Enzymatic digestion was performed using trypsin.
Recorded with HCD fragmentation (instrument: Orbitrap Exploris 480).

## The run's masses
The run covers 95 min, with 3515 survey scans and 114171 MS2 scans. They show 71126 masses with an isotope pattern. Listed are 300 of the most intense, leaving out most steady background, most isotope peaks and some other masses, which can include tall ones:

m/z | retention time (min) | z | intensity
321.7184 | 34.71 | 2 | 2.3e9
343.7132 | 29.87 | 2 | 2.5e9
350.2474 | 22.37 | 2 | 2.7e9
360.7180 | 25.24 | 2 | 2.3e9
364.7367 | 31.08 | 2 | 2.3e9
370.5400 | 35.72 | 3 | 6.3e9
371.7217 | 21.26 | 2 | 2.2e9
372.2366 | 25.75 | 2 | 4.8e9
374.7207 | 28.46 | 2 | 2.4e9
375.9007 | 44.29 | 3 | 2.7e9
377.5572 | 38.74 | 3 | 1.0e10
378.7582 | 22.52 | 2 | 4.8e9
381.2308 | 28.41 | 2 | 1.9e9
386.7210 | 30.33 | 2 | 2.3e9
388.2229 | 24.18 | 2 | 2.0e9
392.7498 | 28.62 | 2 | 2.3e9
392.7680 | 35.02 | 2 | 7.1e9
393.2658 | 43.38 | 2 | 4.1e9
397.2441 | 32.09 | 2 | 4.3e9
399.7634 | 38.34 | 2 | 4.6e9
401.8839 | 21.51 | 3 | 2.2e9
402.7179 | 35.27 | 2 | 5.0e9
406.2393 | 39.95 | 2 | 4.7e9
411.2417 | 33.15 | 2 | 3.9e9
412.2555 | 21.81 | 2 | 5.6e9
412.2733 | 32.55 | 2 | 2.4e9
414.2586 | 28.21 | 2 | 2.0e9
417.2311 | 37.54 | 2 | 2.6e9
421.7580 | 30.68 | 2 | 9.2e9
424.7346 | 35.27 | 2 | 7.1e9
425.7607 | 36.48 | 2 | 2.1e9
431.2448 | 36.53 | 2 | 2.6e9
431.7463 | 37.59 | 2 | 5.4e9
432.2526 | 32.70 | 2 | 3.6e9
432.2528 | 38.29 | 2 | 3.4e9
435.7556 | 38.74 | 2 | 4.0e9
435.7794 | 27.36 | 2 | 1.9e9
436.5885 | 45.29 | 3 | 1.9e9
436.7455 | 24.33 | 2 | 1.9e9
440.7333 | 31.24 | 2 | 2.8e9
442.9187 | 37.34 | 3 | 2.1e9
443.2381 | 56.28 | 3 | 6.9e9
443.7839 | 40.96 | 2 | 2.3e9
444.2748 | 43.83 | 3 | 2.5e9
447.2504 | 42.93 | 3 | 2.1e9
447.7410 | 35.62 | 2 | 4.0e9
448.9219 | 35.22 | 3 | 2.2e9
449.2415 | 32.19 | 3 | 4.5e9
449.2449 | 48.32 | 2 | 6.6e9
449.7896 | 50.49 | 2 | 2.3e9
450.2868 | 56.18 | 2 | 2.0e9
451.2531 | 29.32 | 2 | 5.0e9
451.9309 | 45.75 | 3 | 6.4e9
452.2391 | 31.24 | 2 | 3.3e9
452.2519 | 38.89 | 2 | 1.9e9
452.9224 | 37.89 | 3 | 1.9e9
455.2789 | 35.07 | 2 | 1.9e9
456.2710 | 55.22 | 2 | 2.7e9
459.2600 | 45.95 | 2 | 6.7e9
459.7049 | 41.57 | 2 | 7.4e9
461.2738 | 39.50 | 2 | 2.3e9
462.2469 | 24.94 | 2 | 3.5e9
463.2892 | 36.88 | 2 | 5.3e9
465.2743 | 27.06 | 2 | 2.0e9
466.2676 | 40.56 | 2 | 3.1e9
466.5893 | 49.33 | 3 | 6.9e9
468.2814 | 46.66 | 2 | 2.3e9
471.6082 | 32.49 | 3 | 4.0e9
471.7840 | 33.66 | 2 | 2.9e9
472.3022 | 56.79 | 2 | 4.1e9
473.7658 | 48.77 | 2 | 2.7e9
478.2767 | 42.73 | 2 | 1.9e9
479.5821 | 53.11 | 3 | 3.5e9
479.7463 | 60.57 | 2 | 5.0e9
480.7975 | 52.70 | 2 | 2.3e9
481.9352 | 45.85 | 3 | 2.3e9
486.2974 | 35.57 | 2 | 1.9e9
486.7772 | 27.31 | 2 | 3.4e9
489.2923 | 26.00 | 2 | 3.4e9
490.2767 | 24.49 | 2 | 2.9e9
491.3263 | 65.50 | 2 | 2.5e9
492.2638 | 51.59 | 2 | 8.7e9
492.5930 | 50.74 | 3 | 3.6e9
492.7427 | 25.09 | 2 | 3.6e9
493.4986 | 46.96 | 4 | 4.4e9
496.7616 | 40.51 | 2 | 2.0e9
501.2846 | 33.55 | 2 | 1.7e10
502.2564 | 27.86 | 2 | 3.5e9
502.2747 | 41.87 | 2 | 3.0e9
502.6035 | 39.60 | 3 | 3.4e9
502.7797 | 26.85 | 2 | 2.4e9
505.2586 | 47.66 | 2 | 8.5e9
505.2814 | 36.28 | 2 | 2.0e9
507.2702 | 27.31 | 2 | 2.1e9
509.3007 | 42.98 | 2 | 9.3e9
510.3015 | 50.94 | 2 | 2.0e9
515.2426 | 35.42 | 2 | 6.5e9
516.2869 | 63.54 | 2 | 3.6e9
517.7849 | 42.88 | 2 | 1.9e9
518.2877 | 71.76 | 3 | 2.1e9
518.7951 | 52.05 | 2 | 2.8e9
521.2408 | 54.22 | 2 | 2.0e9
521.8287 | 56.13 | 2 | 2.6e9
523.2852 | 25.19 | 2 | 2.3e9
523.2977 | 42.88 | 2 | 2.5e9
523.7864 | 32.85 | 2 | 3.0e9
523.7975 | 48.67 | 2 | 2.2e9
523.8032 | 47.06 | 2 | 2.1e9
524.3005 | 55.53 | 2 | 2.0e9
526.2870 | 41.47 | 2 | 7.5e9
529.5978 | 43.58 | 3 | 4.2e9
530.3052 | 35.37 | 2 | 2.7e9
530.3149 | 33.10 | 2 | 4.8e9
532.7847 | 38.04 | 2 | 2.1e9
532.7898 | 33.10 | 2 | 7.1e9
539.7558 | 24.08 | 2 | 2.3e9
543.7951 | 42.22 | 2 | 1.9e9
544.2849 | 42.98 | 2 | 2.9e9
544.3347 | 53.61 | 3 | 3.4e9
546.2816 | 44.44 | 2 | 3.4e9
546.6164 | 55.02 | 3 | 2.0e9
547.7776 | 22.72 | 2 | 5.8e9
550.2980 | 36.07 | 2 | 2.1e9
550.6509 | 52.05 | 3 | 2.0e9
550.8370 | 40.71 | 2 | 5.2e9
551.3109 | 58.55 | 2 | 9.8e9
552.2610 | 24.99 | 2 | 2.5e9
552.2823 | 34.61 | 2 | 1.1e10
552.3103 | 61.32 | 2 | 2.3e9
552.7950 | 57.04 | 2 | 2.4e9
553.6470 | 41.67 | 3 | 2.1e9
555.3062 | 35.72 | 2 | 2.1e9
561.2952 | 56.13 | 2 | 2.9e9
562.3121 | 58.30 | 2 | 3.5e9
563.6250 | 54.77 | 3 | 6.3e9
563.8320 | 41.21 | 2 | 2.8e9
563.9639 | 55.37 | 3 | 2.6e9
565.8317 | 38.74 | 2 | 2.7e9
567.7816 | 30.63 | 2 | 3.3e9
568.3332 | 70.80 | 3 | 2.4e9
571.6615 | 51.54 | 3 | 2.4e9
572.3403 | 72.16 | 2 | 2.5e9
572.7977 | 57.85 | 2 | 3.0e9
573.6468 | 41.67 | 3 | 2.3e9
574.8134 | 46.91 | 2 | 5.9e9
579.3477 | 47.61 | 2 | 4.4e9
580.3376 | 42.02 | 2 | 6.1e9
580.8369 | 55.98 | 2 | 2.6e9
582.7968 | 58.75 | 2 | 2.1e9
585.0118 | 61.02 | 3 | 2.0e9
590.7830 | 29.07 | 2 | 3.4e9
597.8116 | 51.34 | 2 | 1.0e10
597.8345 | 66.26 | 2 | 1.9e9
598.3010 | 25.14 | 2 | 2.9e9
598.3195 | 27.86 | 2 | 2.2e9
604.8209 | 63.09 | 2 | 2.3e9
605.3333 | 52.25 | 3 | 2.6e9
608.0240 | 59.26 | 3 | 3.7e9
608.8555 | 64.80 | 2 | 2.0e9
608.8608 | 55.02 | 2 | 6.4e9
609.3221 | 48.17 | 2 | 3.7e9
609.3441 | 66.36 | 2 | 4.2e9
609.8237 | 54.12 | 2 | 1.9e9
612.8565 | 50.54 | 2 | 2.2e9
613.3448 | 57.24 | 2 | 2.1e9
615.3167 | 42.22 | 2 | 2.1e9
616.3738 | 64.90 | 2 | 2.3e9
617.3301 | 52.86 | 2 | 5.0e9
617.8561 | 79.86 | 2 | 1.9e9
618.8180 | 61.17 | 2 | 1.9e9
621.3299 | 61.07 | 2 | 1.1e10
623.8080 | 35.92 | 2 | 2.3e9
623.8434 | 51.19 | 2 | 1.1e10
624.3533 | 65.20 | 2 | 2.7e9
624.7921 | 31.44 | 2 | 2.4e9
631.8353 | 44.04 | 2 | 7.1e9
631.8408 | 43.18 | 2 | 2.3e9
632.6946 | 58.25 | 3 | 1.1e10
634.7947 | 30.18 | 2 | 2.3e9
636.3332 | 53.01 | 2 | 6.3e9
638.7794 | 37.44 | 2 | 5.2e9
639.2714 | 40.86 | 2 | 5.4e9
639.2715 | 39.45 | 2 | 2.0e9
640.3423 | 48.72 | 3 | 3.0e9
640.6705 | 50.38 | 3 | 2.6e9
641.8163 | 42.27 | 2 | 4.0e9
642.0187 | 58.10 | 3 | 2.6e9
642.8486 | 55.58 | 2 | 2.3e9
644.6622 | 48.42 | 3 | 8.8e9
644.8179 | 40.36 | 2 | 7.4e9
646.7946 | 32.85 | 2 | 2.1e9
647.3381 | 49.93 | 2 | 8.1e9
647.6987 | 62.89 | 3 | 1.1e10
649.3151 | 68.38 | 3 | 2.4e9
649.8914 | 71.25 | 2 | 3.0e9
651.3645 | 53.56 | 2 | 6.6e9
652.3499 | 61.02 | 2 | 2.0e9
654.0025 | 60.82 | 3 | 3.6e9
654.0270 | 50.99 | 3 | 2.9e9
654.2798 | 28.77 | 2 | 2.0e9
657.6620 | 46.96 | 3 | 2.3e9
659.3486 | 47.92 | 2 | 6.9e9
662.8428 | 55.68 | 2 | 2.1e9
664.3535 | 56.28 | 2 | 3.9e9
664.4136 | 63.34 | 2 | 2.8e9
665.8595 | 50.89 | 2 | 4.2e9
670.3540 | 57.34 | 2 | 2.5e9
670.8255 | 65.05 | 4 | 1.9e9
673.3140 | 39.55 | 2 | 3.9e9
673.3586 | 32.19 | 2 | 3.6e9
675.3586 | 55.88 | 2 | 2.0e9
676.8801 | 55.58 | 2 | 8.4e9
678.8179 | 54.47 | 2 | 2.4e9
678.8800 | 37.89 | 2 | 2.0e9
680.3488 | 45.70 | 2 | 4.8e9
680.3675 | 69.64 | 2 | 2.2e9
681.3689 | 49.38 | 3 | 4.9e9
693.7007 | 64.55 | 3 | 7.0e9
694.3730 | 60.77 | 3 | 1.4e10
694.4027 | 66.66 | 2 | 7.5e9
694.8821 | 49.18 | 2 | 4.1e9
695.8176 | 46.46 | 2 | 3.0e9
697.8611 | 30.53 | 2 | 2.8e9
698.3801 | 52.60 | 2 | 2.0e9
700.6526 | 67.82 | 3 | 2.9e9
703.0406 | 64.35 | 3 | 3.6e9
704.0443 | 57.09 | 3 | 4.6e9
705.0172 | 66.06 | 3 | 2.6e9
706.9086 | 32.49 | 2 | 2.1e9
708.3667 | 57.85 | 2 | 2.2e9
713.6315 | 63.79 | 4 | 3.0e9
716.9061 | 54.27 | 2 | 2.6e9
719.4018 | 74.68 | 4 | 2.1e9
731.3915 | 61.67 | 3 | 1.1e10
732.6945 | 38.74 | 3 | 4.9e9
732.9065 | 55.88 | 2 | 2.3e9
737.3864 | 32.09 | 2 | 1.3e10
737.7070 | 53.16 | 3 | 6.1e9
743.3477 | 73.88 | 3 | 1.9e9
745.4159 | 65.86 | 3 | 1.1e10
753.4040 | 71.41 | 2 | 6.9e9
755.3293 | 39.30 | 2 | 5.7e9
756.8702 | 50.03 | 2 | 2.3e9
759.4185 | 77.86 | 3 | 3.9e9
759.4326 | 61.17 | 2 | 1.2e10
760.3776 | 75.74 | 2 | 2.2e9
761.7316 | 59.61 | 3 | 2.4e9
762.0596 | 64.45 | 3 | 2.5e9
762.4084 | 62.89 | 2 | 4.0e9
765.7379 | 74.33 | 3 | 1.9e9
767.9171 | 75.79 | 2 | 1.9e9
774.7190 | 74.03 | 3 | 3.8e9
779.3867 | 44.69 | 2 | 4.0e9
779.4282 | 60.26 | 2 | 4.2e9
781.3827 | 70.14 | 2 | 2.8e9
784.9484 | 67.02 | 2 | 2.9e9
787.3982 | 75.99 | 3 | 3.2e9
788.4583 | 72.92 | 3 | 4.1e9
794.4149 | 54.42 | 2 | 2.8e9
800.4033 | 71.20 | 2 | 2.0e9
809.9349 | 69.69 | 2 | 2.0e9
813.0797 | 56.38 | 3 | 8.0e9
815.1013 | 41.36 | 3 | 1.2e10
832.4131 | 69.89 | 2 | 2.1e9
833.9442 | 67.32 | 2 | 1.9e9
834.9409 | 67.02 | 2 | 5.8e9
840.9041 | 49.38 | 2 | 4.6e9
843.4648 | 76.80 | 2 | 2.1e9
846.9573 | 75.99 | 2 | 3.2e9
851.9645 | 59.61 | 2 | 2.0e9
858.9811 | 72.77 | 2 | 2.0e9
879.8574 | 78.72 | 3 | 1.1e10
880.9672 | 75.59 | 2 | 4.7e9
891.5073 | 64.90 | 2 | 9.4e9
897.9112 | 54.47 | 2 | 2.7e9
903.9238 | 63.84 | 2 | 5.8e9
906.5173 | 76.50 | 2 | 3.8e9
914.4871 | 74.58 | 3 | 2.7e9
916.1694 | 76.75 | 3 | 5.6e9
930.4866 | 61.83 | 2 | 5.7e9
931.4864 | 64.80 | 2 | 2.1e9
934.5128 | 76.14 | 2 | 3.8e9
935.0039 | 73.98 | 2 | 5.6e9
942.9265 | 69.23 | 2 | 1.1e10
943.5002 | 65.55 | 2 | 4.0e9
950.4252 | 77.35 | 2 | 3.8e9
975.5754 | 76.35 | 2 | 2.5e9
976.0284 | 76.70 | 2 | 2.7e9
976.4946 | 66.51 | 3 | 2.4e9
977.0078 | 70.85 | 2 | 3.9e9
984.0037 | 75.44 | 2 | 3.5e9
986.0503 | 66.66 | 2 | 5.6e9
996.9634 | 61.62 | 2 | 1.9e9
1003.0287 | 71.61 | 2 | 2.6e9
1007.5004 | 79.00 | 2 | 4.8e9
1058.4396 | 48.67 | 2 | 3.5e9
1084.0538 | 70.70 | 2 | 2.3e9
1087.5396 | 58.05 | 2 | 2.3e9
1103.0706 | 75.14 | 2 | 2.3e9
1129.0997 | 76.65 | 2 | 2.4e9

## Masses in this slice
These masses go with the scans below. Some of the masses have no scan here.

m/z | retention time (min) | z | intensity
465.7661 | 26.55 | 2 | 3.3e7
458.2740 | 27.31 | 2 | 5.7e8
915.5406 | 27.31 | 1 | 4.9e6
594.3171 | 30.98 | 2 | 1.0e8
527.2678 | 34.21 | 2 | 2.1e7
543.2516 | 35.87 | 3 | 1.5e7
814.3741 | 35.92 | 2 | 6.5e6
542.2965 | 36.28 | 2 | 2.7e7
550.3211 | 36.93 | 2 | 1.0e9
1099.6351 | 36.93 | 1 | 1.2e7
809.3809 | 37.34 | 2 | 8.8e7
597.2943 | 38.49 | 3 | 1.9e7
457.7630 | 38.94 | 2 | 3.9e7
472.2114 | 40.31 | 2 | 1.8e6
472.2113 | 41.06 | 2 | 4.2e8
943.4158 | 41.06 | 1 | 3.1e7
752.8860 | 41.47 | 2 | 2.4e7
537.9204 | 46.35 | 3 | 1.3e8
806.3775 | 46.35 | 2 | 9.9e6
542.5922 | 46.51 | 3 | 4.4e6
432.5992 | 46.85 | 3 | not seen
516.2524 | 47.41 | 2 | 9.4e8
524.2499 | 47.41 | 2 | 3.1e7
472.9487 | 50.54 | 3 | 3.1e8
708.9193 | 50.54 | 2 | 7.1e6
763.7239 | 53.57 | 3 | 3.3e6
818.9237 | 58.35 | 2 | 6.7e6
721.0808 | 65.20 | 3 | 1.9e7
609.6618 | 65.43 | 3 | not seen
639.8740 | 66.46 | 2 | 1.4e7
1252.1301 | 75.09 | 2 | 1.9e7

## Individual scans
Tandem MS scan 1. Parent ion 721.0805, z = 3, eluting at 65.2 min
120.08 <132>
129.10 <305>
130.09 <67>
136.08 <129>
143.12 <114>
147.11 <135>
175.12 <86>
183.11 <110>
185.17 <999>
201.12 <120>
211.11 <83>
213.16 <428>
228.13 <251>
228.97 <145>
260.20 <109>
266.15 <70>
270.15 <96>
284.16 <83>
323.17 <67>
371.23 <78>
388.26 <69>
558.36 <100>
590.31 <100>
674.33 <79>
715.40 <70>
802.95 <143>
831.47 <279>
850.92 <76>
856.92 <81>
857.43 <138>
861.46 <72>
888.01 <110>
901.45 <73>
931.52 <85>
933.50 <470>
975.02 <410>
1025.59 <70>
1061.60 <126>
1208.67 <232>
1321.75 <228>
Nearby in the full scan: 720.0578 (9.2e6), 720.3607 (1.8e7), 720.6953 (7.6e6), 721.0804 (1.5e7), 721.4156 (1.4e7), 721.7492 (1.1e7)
Peptide: VLSSLGPSVIFKPYDAVQLK - confident
What each peak is:
  120.08 Imm-F
  129.10 y1-H2O
  130.09 y1-NH3
  136.08 Imm-Y
  147.11 y1
  183.11 internal LS-H2O
  185.17 a2
  201.12 internal LS
  213.16 b2
  228.13 internal VQ
  260.20 y2
  266.15 internal PSV-H2O
  284.16 internal PSV
  371.23 y3-NH3
  388.26 y3
  558.36 y5
  715.40 precursor-NH3+++
  802.95 y14++
  831.47 y15++
  888.01 y16++
  931.52 y17++
  933.50 y8
  1061.60 y9
  1208.67 y10
  1321.75 y11

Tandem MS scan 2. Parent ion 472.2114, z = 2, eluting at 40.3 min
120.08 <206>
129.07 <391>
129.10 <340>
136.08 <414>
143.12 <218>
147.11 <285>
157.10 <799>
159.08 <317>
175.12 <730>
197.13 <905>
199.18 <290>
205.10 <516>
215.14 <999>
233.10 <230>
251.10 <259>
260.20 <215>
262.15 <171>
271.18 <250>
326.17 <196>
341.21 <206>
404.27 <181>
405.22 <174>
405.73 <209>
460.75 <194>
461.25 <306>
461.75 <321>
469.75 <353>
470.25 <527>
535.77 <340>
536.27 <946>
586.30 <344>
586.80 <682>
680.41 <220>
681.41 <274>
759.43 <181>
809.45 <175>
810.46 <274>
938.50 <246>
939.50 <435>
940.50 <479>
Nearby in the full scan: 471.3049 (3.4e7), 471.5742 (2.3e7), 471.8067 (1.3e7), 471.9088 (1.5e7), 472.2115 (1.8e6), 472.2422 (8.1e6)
Peptide: DYDFEVR - possible
What each peak is:
  120.08 Imm-F
  136.08 Imm-Y
  175.12 y1
  251.10 a2

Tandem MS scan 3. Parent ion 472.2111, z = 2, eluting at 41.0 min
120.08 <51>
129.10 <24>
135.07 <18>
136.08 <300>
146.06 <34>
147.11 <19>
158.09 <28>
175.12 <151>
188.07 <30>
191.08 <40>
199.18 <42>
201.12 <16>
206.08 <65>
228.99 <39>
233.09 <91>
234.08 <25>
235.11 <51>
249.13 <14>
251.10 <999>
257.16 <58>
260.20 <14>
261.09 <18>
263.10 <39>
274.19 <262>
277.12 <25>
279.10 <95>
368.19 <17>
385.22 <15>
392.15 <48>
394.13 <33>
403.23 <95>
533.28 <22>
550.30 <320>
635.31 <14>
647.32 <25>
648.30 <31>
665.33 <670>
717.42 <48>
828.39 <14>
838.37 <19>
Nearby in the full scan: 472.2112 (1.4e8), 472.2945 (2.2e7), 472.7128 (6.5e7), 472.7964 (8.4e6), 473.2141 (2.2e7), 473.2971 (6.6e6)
Peptide: DYDFEVR - confident
What each peak is:
  120.08 Imm-F
  136.08 Imm-Y
  158.09 y1-NH3
  175.12 y1
  235.11 internal DF-CO
  251.10 a2
  257.16 y2-NH3
  261.09 b2-H2O
  263.10 internal DF
  274.19 y2
  277.12 internal FE
  279.10 b2
  385.22 y3-H2O
  392.15 internal DFE
  394.13 b3
  403.23 y3
  550.30 y4
  647.32 y5-H2O
  648.30 y5-NH3
  665.33 y5
  828.39 y6

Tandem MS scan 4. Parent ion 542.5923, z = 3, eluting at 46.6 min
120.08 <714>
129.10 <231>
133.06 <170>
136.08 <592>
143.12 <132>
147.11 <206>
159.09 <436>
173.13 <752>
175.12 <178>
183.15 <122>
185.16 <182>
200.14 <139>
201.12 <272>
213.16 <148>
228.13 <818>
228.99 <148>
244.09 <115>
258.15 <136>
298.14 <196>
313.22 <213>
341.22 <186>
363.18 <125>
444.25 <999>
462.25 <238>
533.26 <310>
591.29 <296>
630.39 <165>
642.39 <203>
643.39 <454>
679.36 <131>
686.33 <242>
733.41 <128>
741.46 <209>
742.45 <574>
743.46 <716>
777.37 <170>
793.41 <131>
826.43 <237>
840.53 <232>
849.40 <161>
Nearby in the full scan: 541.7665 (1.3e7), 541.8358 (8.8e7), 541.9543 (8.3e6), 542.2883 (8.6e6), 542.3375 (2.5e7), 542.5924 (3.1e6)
Peptide: none found

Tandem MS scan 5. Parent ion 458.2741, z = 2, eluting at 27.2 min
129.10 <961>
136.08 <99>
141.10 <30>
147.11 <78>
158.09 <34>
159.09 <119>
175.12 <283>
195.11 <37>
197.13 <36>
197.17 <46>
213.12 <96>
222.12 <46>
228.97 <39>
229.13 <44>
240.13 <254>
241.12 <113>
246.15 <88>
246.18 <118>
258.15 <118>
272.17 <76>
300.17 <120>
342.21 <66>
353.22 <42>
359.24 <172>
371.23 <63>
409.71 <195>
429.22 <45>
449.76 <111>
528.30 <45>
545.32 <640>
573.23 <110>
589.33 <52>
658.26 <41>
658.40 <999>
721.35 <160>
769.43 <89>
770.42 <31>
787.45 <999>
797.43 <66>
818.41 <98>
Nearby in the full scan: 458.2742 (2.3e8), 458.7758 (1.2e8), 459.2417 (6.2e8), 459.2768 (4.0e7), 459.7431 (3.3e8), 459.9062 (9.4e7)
Peptide: KEIWLAR - confident
What each peak is:
  158.09 y1-NH3
  159.09 Imm-W
  175.12 y1
  229.13 y2-NH3
  240.13 b2-H2O
  241.12 b2-NH3
  246.15 y2
  258.15 b2
  272.17 internal IW-CO
  300.17 internal IW
  342.21 y3-NH3
  353.22 b3-H2O
  359.24 y3
  371.23 b3
  429.22 internal EIW
  449.76 precursor-NH3++
  528.30 y4-NH3
  545.32 y4
  658.40 y5
  769.43 y6-H2O
  770.42 y6-NH3
  787.45 y6

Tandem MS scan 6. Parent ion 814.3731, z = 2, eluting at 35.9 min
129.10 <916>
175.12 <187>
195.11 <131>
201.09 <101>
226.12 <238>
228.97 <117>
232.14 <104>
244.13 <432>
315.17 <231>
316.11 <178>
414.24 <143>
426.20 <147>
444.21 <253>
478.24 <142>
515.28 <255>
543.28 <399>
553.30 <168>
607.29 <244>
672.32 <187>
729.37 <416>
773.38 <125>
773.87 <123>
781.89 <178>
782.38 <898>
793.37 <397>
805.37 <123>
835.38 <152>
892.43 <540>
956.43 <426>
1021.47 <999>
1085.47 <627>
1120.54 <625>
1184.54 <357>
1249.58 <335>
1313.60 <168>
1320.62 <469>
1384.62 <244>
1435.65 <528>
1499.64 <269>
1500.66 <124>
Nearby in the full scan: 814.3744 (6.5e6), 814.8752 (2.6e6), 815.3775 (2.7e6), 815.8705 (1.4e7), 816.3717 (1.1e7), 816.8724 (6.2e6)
Peptide: KDAEVEYWEVM(+15.99)GR - confident
What each peak is:
  175.12 y1
  201.09 internal AE
  226.12 b2-H2O
  232.14 y2
  244.13 b2
  315.17 b3
  316.11 internal DAE
  414.24 y4-CH4SO
  426.20 b4-H2O
  444.21 b4
  478.24 y4
  515.28 a5
  543.28 b5
  607.29 y5
  672.32 b6
  729.37 y6-CH4SO
  782.38 precursor-CH4SO++
  793.37 y6
  805.37 precursor-H2O++
  835.38 b7
  892.43 y7-CH4SO
  956.43 y7
  1021.47 b8
  1085.47 y8
  1120.54 y9-CH4SO
  1184.54 y9
  1249.58 b10
  1313.60 y10
  1320.62 y11-CH4SO
  1384.62 y11
  1435.65 y12-CH4SO
  1499.64 y12

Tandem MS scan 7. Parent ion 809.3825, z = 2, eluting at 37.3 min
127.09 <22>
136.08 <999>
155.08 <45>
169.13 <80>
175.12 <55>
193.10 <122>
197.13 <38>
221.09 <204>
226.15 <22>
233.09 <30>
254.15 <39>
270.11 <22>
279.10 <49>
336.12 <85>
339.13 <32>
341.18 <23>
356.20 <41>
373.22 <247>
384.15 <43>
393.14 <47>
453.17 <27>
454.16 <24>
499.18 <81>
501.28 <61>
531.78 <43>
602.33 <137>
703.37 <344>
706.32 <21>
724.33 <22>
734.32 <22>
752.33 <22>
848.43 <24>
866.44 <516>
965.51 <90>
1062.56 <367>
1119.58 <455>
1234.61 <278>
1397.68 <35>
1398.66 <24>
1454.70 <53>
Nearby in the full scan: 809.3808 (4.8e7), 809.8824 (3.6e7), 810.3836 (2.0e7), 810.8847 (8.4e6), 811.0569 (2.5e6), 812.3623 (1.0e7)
Peptide: YGYDGPVYTTQPTR - confident
What each peak is:
  127.09 internal GP-CO
  136.08 Imm-Y
  155.08 internal GP
  169.13 internal PV-CO
  175.12 y1
  193.10 a2
  197.13 internal PV
  221.09 b2
  254.15 internal GPV
  270.11 internal DGP
  279.10 internal YD
  336.12 internal GYD
  356.20 y3-NH3
  373.22 y3
  384.15 b3
  393.14 internal GYDG
  499.18 b4
  501.28 y4
  531.78 y9++
  602.33 y5
  703.37 y6
  724.33 a7
  734.32 b7-H2O
  752.33 b7
  848.43 y7-H2O
  866.44 y7
  965.51 y8
  1062.56 y9
  1119.58 y10
  1234.61 y11
  1397.68 y12
  1454.70 y13

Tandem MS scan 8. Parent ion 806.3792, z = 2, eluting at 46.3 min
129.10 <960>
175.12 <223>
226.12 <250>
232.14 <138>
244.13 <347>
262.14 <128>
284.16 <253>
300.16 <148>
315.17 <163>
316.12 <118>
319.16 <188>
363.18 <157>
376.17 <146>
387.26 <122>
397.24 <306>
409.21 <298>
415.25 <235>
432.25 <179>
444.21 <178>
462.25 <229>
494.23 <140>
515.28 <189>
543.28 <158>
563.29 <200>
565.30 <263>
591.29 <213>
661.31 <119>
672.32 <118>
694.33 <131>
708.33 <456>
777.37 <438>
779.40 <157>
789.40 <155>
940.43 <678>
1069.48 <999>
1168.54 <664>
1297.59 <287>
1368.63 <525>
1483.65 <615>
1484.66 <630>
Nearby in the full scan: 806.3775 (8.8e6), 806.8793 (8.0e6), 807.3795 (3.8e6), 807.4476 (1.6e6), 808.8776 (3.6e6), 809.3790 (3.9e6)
Against scan 6, this peptide measures about 15.99 Da lighter. Shared peaks include scan 6's b2, b3, b4, b5, b6, y1 and y2. Moved by the same mass: scan 6's y4 to 462.25, y5 to 591.29, y6 to 777.37, y7 to 940.43, y8 to 1069.48.
Peptide: KDAEVEYWEVMGR - confident
What each peak is:
  175.12 y1
  226.12 b2-H2O
  232.14 y2
  244.13 b2
  300.16 internal AEV
  315.17 b3
  316.12 internal DAE
  363.18 y3
  444.21 b4
  462.25 y4
  515.28 a5
  543.28 b5
  591.29 y5
  672.32 b6
  777.37 y6
  940.43 y7
  1069.48 y8
  1168.54 y9
  1297.59 y10
  1368.63 y11
  1483.65 y12
  1484.66 y12 isotope

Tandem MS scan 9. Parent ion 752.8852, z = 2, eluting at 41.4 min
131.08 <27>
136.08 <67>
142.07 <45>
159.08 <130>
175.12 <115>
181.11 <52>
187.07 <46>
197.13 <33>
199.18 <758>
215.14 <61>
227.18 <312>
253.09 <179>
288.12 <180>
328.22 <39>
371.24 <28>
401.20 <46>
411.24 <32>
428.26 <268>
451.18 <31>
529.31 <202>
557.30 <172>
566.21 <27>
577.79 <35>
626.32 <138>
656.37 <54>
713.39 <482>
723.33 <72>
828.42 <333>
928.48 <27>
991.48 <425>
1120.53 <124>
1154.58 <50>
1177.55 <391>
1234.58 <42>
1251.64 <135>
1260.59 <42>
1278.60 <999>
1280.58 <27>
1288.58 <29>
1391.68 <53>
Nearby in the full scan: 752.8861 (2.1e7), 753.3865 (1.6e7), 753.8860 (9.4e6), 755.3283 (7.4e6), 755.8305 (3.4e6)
Peptide: IITGEYDGVEGPVR - confident
What each peak is:
  131.08 internal TG-CO
  136.08 Imm-Y
  159.08 internal TG
  175.12 y1
  187.07 internal GE
  197.13 internal PV
  199.18 a2
  215.14 internal IT
  227.18 b2
  288.12 internal TGE
  328.22 b3
  371.24 y3
  401.20 internal ITGE
  411.24 y4-NH3
  428.26 y4
  451.18 internal TGEY
  557.30 y5
  656.37 y6
  713.39 y7
  828.42 y8
  991.48 y9
  1120.53 y10
  1177.55 y11
  1260.59 y12-H2O
  1278.60 y12
  1391.68 y13

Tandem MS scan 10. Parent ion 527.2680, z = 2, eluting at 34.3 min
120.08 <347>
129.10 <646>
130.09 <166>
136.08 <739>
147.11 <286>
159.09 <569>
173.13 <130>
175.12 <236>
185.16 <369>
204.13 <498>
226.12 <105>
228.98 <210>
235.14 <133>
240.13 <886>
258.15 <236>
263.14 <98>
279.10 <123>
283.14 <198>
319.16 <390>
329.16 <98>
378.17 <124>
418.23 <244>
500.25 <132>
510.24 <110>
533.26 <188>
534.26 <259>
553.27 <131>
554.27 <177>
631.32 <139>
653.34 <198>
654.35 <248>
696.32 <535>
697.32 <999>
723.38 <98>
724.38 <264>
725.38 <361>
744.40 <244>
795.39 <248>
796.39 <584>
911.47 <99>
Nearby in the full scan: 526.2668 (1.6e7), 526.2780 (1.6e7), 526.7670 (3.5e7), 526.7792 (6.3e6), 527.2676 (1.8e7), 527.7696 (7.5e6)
Peptide: GSLVYDVDGK selected as M+1 - confident
What each peak is:
  129.10 y1-H2O
  130.09 y1-NH3
  136.08 Imm-Y
  147.11 y1
  204.13 y2
  240.13 b3-H2O
  258.15 b3
  319.16 y3
  378.17 internal VYD
  418.23 y4
  533.26 y5
  534.26 y5 isotope
  696.32 y6
  697.32 y6 isotope
  795.39 y7
  796.39 y7 isotope

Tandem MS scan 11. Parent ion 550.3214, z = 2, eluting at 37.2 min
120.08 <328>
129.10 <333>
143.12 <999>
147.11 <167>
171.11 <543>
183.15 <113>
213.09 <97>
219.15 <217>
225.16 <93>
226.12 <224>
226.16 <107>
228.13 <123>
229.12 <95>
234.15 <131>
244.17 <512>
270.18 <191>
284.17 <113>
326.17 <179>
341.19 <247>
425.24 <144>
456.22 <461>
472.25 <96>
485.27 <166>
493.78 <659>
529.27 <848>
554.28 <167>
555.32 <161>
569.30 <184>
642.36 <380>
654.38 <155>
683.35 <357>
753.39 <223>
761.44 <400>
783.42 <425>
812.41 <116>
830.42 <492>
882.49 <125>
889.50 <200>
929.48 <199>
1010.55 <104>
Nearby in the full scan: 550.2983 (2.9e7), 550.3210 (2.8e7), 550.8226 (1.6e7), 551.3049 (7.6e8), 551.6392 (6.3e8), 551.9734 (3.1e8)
Peptide: IPQSVVELSK - confident
What each peak is:
  129.10 y1-H2O
  147.11 y1
  183.15 a2
  234.15 y2
  485.27 y9-NH3++
  493.78 y9++
  761.44 y7
  889.50 y8

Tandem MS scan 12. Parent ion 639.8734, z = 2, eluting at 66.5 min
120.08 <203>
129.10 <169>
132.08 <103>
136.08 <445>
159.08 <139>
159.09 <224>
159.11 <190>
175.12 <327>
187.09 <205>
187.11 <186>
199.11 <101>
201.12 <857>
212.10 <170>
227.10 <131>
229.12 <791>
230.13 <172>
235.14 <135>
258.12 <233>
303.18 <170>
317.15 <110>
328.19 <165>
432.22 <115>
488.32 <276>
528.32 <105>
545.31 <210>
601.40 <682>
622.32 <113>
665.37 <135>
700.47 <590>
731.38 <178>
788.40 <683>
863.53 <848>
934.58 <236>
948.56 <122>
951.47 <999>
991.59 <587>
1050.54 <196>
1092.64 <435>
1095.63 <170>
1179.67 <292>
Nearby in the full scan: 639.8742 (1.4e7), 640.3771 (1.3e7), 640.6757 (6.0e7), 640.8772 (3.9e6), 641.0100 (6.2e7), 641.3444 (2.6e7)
Peptide: VSTGAYVLSLLR - confident
What each peak is:
  136.08 Imm-Y
  159.08 internal TG
  159.11 a2
  175.12 y1
  187.11 b2
  201.12 internal LS
  317.15 internal STGA
  488.32 y4
  601.40 y5
  700.47 y6
  863.53 y7
  934.58 y8
  991.59 y9
  1092.64 y10
  1179.67 y11

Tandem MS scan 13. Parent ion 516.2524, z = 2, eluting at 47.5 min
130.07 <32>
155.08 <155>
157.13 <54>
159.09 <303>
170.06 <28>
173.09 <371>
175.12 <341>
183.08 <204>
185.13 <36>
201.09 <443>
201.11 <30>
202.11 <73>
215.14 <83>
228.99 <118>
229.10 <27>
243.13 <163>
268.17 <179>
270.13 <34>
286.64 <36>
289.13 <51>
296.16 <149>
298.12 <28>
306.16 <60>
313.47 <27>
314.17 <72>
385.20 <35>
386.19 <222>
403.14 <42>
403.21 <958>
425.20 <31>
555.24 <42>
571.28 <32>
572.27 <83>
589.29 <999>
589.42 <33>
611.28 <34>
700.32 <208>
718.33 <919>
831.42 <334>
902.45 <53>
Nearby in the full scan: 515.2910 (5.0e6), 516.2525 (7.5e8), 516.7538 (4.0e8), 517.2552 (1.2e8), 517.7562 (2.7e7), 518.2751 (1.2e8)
Peptide: EAIEWPMR - confident
What each peak is:
  157.13 internal AI-CO
  159.09 Imm-W
  173.09 a2
  175.12 y1
  183.08 b2-H2O
  185.13 internal AI
  201.09 b2
  215.14 internal IE-CO
  229.10 internal PM
  243.13 internal IE
  286.64 y4-NH3++
  289.13 y2-NH3
  296.16 b3-H2O
  306.16 y2
  314.17 b3
  385.20 y3-H2O
  386.19 y3-NH3
  403.21 y3
  425.20 b4-H2O
  571.28 y4-H2O
  572.27 y4-NH3
  589.29 y4
  611.28 b5-H2O
  700.32 y5-H2O
  718.33 y5
  831.42 y6
  902.45 y7

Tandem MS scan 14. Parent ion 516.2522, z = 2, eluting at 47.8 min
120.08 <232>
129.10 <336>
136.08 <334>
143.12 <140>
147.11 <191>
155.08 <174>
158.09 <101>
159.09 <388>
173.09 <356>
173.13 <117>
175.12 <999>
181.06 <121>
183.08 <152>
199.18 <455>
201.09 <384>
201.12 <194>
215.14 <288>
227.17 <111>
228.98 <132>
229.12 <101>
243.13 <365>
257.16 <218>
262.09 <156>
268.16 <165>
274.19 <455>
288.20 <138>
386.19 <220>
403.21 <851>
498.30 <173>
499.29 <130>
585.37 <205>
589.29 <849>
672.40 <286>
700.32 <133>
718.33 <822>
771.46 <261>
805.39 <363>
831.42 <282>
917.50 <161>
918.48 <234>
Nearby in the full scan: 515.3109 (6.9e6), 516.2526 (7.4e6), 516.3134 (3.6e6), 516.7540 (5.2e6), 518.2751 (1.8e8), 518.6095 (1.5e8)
The same precursor as scan 13 and at about the same time. The peaks in common include that scan's b2, y1, y3, y4, y5 and y6.
Peptide: EAIEWPMR - confident
What each peak is:
  158.09 y1-NH3
  159.09 Imm-W
  173.09 a2
  175.12 y1
  183.08 b2-H2O
  201.09 b2
  215.14 internal IE-CO
  243.13 internal IE
  386.19 y3-NH3
  403.21 y3
  589.29 y4
  700.32 y5-H2O
  718.33 y5
  831.42 y6

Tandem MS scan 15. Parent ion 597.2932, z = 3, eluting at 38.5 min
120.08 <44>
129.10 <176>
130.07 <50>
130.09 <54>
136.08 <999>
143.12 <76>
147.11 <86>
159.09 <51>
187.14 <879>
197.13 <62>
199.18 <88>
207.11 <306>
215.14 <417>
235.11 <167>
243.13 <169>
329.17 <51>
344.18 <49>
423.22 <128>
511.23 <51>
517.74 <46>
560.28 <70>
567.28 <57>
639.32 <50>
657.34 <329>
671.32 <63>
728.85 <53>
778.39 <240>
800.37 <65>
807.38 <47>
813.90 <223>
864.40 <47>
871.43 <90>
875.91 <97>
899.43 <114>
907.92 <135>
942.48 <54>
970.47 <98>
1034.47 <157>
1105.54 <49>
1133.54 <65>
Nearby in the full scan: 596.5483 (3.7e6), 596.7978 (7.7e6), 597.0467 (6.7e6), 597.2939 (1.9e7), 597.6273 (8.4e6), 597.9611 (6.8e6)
Peptide: YAVDREWNVPHFEK - confident
What each peak is:
  120.08 Imm-F
  129.10 y1-H2O
  130.09 y1-NH3
  136.08 Imm-Y
  147.11 y1
  159.09 Imm-W
  197.13 internal VP
  207.11 a2
  329.17 y5++
  423.22 y3
  511.23 internal PHFE
  517.74 b8++
  560.28 y4
  657.34 y5
  728.85 y11++
  778.39 y12++
  813.90 y13++
  1034.47 b8
  1105.54 a9
  1133.54 b9

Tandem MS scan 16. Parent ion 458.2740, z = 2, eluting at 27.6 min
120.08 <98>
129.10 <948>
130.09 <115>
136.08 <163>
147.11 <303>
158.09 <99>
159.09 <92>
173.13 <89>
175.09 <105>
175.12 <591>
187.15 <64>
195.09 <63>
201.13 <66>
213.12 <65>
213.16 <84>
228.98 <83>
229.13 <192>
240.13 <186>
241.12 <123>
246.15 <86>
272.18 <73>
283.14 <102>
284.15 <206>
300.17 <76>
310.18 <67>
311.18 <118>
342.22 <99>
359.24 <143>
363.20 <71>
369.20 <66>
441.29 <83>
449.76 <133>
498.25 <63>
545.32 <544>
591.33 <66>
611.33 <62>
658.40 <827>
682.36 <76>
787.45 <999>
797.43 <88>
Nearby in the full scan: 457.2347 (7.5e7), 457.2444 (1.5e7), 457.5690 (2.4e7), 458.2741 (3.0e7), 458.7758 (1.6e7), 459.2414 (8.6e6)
The same precursor as scan 5 and at about the same time. Shared peaks include that scan's y1, y2, y3, y4, y5 and y6.
Peptide: KEIWLAR - confident
What each peak is:
  158.09 y1-NH3
  159.09 Imm-W
  175.12 y1
  229.13 y2-NH3
  240.13 b2-H2O
  241.12 b2-NH3
  246.15 y2
  272.18 internal IW-CO
  300.17 internal IW
  342.22 y3-NH3
  359.24 y3
  449.76 precursor-NH3++
  545.32 y4
  658.40 y5
  787.45 y6

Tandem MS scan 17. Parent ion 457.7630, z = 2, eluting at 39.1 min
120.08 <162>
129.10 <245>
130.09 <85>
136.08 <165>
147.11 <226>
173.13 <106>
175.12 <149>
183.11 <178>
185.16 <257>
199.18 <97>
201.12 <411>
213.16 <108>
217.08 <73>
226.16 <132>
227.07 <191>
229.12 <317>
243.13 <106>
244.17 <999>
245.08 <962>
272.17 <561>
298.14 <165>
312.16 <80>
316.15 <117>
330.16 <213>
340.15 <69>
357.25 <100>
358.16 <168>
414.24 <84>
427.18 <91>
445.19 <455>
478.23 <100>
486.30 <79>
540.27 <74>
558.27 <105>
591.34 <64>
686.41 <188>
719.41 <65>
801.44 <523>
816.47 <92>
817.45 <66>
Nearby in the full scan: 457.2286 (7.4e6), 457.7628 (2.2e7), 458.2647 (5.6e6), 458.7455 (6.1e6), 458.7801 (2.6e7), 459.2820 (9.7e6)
Peptide: IDSIEIPK - confident
What each peak is:
  129.10 y1-H2O
  130.09 y1-NH3
  147.11 y1
  201.12 a2
  226.16 y2-H2O
  229.12 b2
  243.13 internal IE
  244.17 y2
  298.14 b3-H2O
  312.16 internal SIE-H2O
  316.15 b3
  330.16 internal SIE
  357.25 y3
  445.19 internal DSIE
  486.30 y4
  540.27 b5-H2O
  558.27 b5
  686.41 y6
  801.44 y7

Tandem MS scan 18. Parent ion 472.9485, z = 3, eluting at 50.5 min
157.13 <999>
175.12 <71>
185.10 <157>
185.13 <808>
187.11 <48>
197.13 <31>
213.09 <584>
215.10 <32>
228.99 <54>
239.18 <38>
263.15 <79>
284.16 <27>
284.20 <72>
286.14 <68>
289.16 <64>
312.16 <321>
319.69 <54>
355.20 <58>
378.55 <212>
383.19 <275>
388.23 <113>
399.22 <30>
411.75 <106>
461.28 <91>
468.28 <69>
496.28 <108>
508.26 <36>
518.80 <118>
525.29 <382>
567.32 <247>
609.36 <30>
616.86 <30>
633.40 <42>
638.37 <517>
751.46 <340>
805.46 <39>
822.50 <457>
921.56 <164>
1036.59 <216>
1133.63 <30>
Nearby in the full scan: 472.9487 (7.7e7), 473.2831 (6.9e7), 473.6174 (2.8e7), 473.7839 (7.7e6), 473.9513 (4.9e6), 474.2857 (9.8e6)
Peptide: AIVPDVAIIHVNR - confident
What each peak is:
  157.13 a2
  175.12 y1
  185.13 b2
  187.11 internal DV-CO
  197.13 internal VP
  213.09 internal PD
  215.10 internal DV
  263.15 y4++
  284.20 b3
  286.14 internal DVA
  289.16 y2
  312.16 internal VPD
  319.69 y5++
  378.55 y10+++
  383.19 internal PDVA
  388.23 y3
  399.22 internal DVAI
  411.75 y7++
  461.28 y8++
  468.28 a5
  496.28 b5
  508.26 y4-NH3
  518.80 y9++
  525.29 y4
  567.32 y10++
  609.36 internal PDVAII
  616.86 y11++
  638.37 y5
  751.46 y6
  805.46 y7-NH3
  822.50 y7
  921.56 y8
  1036.59 y9
  1133.63 y10

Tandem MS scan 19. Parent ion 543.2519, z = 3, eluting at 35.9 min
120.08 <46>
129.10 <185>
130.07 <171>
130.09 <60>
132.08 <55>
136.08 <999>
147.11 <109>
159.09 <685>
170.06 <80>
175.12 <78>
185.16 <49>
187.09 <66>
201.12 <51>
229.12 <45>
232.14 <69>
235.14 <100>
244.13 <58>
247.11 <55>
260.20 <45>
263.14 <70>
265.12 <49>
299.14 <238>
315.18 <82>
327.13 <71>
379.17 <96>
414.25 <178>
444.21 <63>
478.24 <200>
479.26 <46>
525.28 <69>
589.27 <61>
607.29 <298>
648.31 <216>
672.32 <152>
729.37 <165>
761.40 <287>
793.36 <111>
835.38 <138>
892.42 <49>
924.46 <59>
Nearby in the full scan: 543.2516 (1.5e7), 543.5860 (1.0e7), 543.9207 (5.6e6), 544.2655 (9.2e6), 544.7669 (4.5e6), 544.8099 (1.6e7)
The same neutral mass as scan 6, in a different charge state and at about the same time. Recurring here: that scan's b4, b6, b7, y1, y2, y4, y5 and y6.
Peptide: KDAEVEYWEVM(+15.99)GR - confident
What each peak is:
  136.08 Imm-Y
  159.09 Imm-W
  175.12 y1
  201.12 internal EV-CO
  229.12 internal EV
  232.14 y2
  244.13 b2
  263.14 b5-H2O++
  315.18 y3-CH4SO
  379.17 y3
  414.25 y4-CH4SO
  444.21 b4
  478.24 y4
  589.27 y5-H2O
  607.29 y5
  672.32 b6
  729.37 y6-CH4SO
  793.36 y6
  835.38 b7
  892.42 y7-CH4SO

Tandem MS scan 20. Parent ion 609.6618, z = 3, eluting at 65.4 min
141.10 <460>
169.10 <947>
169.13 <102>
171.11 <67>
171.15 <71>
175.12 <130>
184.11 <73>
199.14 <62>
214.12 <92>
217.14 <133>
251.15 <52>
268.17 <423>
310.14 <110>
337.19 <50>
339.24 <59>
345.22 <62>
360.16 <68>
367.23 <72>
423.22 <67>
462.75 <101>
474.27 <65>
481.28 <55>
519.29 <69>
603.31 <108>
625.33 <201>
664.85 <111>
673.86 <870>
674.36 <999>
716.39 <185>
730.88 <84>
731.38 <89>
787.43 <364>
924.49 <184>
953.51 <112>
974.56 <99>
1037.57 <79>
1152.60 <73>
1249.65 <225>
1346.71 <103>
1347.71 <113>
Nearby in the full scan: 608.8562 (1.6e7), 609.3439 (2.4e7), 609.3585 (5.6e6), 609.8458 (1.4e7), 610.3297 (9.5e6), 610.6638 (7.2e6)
Peptide: PAVVNPPDLHAIEEAVR - confident
What each peak is:
  141.10 a2
  169.10 b2
  171.11 internal AV
  171.15 internal VV-CO
  175.12 y1
  199.14 internal VV
  214.12 internal VN
  251.15 internal LH
  268.17 b3
  310.14 internal PPD
  339.24 a4
  345.22 y3
  367.23 b4
  423.22 internal PPDL
  462.75 y8++
  474.27 y4
  481.28 b5
  519.29 y9++
  603.31 y5
  625.33 y11++
  664.85 y12-H2O++
  673.86 y12++
  674.36 y12++ isotope
  716.39 y6
  730.88 y13++
  731.38 y13++ isotope
  787.43 y7
  924.49 y8
  1037.57 y9
  1152.60 y10
  1249.65 y11
  1346.71 y12
  1347.71 y12 isotope

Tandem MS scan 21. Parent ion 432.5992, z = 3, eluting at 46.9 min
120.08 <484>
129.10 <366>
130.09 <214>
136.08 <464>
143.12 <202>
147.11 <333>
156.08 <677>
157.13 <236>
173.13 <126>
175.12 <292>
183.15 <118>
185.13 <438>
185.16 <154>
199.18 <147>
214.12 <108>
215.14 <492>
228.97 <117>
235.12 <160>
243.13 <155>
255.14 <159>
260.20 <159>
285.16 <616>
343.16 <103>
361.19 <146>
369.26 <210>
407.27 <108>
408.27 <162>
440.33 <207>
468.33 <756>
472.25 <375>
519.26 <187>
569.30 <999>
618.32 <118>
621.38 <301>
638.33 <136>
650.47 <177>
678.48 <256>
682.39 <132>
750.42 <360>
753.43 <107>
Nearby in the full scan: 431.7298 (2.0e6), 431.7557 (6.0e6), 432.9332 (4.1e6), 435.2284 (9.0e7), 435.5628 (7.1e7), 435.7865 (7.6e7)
Peptide: RVIVPLVYTVH - confident
What each peak is:
  120.08 b2-NH3++
  136.08 Imm-Y
  156.08 y1
  255.14 y2
  369.26 b3
  440.33 a4
  468.33 b4
  519.26 y4
  618.32 y5

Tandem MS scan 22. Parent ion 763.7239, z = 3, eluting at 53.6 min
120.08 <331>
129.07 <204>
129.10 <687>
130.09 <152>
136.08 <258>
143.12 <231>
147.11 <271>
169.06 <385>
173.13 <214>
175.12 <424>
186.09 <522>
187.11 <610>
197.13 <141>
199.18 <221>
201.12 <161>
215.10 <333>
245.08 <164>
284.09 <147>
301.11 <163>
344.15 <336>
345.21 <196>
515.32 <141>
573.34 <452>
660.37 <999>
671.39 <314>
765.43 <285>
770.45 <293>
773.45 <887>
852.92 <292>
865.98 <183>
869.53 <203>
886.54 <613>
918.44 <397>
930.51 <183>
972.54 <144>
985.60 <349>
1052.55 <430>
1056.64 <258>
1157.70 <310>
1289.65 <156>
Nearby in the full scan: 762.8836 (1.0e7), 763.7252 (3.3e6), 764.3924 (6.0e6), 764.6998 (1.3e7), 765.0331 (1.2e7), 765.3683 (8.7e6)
Peptide: GQDEETADGTKTAVILSGELVR - confident
What each peak is:
  169.06 b2-NH3
  173.13 internal LS-CO
  175.12 y1
  186.09 b2
  201.12 internal LS
  245.08 internal DE
  284.09 b3-NH3
  301.11 b3
  573.34 y5
  660.37 y6
  773.45 y7
  865.98 y17++
  886.54 y8
  930.51 y18++
  985.60 y9
  1052.55 y20++
  1056.64 y10
  1157.70 y11

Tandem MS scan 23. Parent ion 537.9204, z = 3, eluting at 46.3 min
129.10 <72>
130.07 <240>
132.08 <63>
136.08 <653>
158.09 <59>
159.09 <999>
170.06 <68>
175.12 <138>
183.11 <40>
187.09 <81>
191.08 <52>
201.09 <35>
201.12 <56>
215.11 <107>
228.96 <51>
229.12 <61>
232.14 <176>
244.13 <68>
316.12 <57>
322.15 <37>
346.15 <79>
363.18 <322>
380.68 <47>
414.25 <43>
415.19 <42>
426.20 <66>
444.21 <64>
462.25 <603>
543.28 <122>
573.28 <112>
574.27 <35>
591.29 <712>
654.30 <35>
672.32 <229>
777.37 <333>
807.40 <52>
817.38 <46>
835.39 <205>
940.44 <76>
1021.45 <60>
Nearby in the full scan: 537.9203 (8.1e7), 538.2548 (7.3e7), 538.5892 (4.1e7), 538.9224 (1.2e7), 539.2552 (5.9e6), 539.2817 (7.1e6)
The same neutral mass as scan 8, in a different charge state and at about the same time. The peaks in common include scan 8's b6, y1, y2, y3, y4, y5, y6 and y7.
Peptide: KDAEVEYWEVMGR - confident
What each peak is:
  136.08 Imm-Y
  158.09 y1-NH3
  159.09 Imm-W
  175.12 y1
  201.09 internal AE
  201.12 internal EV-CO
  215.11 y2-NH3
  229.12 internal EV
  232.14 y2
  244.13 b2
  346.15 y3-NH3
  363.18 y3
  380.68 y6-NH3++
  415.19 internal DAEV
  426.20 b4-H2O
  444.21 b4
  462.25 y4
  543.28 b5
  573.28 y5-H2O
  574.27 y5-NH3
  591.29 y5
  672.32 b6
  777.37 y6
  817.38 b7-H2O
  835.39 b7
  940.44 y7

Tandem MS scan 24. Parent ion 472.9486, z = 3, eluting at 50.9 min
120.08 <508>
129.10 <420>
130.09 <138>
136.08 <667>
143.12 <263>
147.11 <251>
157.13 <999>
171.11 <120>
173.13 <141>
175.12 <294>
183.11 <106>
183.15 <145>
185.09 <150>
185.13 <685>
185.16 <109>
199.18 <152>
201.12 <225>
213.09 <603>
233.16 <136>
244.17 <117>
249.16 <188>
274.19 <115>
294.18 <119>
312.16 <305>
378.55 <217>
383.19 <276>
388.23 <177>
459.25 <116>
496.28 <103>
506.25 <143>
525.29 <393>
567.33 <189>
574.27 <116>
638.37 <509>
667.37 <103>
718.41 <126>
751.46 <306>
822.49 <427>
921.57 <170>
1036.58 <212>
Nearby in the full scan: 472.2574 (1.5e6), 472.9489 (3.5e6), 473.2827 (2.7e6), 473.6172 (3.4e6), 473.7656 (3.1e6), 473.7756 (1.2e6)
The same precursor as scan 18 and at about the same time. The peaks in common include that scan's y4, y5, y6, y7, y8, y9, y10++ and y10+++.
Peptide: AIVPDVAIIHVNR - confident
What each peak is:
  143.12 internal VA-CO
  157.13 a2
  171.11 internal VA
  175.12 y1
  185.13 b2
  213.09 internal PD
  312.16 internal VPD
  378.55 y10+++
  383.19 internal PDVA
  388.23 y3
  496.28 b5
  525.29 y4
  567.33 y10++
  638.37 y5
  751.46 y6
  822.49 y7
  921.57 y8
  1036.58 y9

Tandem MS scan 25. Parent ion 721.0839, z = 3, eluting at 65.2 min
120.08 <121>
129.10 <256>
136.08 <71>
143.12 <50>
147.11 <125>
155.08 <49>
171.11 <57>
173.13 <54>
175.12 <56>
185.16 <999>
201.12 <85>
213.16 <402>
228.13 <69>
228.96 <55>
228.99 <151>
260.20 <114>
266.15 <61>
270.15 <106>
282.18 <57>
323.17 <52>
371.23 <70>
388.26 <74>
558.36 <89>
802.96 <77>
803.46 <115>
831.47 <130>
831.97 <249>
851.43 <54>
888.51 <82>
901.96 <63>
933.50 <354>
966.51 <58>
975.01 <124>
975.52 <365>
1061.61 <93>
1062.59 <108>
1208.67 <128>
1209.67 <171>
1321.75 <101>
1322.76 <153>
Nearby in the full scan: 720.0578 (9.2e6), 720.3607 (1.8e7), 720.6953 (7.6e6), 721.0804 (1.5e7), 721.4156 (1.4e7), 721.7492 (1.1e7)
The same precursor as scan 1 and at about the same time. The peaks in common include that scan's y2, y3, y5, y8, y10, y11, y14++ and y15++.
Peptide: VLSSLGPSVIFKPYDAVQLK - confident
What each peak is:
  120.08 Imm-F
  129.10 y1-H2O
  136.08 Imm-Y
  143.12 internal LG-CO
  147.11 y1
  155.08 internal GP
  171.11 internal LG
  173.13 internal LS-CO
  185.16 a2
  201.12 internal LS
  213.16 b2
  228.13 internal VQ
  260.20 y2
  282.18 b3-H2O
  371.23 y3-NH3
  388.26 y3
  558.36 y5
  802.96 y14++
  803.46 y14++ isotope
  831.47 y15++
  933.50 y8
  1208.67 y10
  1209.67 y10 isotope
  1321.75 y11
  1322.76 y11 isotope

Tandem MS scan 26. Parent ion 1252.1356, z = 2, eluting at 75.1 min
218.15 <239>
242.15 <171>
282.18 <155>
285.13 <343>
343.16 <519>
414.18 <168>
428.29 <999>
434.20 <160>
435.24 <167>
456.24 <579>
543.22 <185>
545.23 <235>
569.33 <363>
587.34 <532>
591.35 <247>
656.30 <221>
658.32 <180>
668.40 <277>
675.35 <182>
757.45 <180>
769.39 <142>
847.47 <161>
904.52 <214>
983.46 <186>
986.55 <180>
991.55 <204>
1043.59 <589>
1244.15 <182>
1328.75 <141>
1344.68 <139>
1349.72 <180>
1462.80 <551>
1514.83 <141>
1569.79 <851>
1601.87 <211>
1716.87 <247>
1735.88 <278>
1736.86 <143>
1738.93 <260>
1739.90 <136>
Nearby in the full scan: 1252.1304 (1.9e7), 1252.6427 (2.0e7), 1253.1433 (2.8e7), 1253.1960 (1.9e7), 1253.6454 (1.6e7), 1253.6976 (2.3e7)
Peptide: FHEELLGNAEQIFQGLELPYR - probable
What each peak is:
  285.13 b2
  414.18 b3
  435.24 y3
  543.22 b4
  656.30 b5
  769.39 b6
  847.47 y7
  1716.87 y15-H2O

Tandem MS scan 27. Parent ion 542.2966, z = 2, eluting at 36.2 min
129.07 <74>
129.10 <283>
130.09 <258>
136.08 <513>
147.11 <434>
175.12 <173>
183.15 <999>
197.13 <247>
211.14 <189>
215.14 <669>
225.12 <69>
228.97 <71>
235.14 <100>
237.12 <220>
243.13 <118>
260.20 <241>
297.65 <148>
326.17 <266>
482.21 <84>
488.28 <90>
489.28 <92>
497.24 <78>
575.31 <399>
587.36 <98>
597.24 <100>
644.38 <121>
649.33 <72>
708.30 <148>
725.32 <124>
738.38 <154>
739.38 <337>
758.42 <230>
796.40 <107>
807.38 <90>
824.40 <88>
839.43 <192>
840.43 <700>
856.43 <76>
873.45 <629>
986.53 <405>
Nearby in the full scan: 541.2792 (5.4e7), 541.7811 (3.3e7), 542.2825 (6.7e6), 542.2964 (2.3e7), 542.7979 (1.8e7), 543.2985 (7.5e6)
Peptide: PLDNGPMVIK - confident
What each peak is:
  129.10 y1-H2O
  130.09 y1-NH3
  147.11 y1
  183.15 a2
  211.14 b2
  260.20 y2
  326.17 b3
  497.24 b5
  587.36 y5
  644.38 y6
  708.30 b7-NH3
  725.32 b7
  758.42 y7
  796.40 a8
  807.38 b8-NH3
  824.40 b8
  856.43 y8-NH3
  873.45 y8
  986.53 y9

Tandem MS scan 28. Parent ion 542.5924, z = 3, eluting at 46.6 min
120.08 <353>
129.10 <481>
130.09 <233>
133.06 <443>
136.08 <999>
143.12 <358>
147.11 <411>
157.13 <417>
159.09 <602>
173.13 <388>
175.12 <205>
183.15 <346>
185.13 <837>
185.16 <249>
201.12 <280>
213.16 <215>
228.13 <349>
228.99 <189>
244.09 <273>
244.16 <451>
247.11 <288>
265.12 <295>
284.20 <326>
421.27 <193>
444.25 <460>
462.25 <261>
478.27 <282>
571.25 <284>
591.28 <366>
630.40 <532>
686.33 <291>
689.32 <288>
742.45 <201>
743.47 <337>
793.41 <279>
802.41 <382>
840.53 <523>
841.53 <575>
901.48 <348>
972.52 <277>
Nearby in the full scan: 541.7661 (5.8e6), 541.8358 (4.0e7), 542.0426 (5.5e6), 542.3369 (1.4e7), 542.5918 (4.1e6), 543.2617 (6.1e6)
Peptide: unknown

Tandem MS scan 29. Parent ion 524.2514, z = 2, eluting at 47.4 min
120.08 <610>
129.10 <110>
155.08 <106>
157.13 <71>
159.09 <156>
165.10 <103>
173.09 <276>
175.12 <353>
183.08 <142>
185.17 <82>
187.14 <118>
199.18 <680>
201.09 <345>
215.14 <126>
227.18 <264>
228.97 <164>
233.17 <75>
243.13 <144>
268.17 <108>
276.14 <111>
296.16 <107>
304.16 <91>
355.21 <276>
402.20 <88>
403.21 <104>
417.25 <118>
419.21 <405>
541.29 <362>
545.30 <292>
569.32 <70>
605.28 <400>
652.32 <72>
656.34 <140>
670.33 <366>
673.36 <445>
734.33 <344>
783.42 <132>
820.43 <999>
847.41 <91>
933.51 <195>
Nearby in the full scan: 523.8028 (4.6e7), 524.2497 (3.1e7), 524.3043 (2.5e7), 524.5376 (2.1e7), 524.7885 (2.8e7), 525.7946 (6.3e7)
Compared with scan 13, this peptide measures about 16.00 Da heavier. The peaks in common include scan 13's b2 and y1. Moved by the same mass: that scan's y3 to 419.21, y4 to 605.28, y5 to 734.33, y6 to 847.41.
Peptide: EAIEWPM(+15.99)R - confident
What each peak is:
  159.09 Imm-W
  173.09 a2
  175.12 y1
  183.08 b2-H2O
  201.09 b2
  296.16 b3-H2O
  355.21 y3-CH4SO
  419.21 y3
  541.29 y4-CH4SO
  605.28 y4
  670.33 y5-CH4SO
  734.33 y5
  847.41 y6

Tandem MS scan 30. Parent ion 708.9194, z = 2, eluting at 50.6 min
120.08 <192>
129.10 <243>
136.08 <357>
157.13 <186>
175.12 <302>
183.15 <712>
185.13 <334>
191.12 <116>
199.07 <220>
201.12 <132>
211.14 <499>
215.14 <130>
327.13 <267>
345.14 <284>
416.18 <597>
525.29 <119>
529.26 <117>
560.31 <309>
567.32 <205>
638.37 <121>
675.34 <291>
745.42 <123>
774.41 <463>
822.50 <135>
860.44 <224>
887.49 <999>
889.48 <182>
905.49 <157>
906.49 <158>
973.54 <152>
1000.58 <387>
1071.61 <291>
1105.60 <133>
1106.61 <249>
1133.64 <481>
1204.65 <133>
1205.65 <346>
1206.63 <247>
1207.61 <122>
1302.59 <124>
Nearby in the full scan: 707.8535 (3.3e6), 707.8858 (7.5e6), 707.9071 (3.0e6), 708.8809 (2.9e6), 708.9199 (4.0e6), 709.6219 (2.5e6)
Same neutral mass as scan 24, at another charge and at about the same time. The peaks in common include that scan's b2, y1, y4, y5, y7 and y10++.
Peptide: AIVPDVAIIHVNR - confident
What each peak is:
  157.13 a2
  175.12 y1
  185.13 b2
  525.29 y4
  567.32 y10++
  638.37 y5
  822.50 y7
  1133.64 y10

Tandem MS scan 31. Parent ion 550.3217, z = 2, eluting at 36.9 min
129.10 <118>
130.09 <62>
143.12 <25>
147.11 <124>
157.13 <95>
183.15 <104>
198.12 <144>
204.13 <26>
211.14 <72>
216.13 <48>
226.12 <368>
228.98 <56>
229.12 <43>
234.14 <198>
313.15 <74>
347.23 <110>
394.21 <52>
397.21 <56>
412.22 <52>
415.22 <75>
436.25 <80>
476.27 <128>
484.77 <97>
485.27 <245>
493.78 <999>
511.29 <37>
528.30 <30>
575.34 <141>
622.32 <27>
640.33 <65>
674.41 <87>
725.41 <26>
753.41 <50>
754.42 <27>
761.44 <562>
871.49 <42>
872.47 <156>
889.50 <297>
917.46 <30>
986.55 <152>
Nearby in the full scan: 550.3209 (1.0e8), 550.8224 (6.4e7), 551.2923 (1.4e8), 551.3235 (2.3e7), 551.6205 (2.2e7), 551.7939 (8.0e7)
The same precursor as scan 11 and at about the same time. Recurring here: scan 11's y1, y2, y7, y8 and y9++.
Peptide: IPQSVVELSK - confident
What each peak is:
  129.10 y1-H2O
  130.09 y1-NH3
  147.11 y1
  183.15 a2
  198.12 internal PQ-CO
  211.14 b2
  216.13 y2-H2O
  226.12 internal PQ
  229.12 internal VE
  234.14 y2
  313.15 internal PQS
  347.23 y3
  412.22 internal PQSV
  415.22 internal SVVE
  436.25 y8-H2O++
  476.27 y4
  484.77 y9-H2O++
  485.27 y9-NH3++
  493.78 y9++
  511.29 internal PQSVV
  575.34 y5
  640.33 internal PQSVVE
  674.41 y6
  753.41 b7
  761.44 y7
  871.49 y8-H2O
  872.47 y8-NH3
  889.50 y8
  986.55 y9

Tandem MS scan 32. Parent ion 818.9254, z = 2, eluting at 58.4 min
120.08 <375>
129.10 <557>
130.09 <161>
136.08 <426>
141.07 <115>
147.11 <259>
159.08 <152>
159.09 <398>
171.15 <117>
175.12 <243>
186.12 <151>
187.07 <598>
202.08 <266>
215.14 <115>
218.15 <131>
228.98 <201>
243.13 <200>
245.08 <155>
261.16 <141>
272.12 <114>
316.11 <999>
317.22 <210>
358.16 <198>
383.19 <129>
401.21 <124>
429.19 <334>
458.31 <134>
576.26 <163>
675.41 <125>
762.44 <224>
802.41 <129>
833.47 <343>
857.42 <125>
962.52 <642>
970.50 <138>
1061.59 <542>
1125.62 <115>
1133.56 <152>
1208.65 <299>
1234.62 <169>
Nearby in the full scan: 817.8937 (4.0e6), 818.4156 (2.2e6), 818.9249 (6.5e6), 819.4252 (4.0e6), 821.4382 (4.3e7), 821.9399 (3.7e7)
Peptide: ADELFVEASSASIVAK - confident
What each peak is:
  120.08 Imm-F
  129.10 y1-H2O
  130.09 y1-NH3
  147.11 y1
  159.08 a2
  187.07 b2
  215.14 internal EL-CO
  218.15 y2
  243.13 internal EL
  245.08 internal DE
  261.16 internal LF
  316.11 b3
  317.22 y3
  358.16 internal DEL
  429.19 b4
  576.26 b5
  675.41 y7
  762.44 y8
  833.47 y9
  857.42 b8-H2O
  962.52 y10
  1061.59 y11
  1208.65 y12

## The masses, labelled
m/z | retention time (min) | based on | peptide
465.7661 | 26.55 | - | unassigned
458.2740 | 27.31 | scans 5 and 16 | KEIWLAR
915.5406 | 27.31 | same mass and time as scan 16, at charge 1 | KEIWLAR
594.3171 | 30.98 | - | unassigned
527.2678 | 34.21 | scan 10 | GSLVYDVDGK selected as M+1
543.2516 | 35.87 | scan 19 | KDAEVEYWEVM(+15.99)GR
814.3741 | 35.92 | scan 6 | KDAEVEYWEVM(+15.99)GR
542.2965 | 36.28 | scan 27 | PLDNGPMVIK
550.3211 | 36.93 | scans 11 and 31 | IPQSVVELSK
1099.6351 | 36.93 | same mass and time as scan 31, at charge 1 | IPQSVVELSK
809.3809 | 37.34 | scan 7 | YGYDGPVYTTQPTR
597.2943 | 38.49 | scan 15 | YAVDREWNVPHFEK
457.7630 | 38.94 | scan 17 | IDSIEIPK
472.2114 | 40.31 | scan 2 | DYDFEVR (uncertain)
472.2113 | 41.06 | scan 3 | DYDFEVR
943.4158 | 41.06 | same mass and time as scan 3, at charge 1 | DYDFEVR
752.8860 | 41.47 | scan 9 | IITGEYDGVEGPVR
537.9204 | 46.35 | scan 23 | KDAEVEYWEVMGR
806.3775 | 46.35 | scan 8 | KDAEVEYWEVMGR
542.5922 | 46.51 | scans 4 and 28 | unassigned
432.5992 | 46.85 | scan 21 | RVIVPLVYTVH
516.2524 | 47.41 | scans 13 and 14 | EAIEWPMR
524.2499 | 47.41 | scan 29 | EAIEWPM(+15.99)R
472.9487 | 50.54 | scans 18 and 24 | AIVPDVAIIHVNR
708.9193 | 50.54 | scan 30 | AIVPDVAIIHVNR
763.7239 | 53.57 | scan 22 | GQDEETADGTKTAVILSGELVR
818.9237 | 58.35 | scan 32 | ADELFVEASSASIVAK
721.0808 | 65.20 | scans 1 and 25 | VLSSLGPSVIFKPYDAVQLK
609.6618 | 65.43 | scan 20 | PAVVNPPDLHAIEEAVR
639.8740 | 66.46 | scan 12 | VSTGAYVLSLLR
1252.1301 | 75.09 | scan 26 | FHEELLGNAEQIFQGLELPYR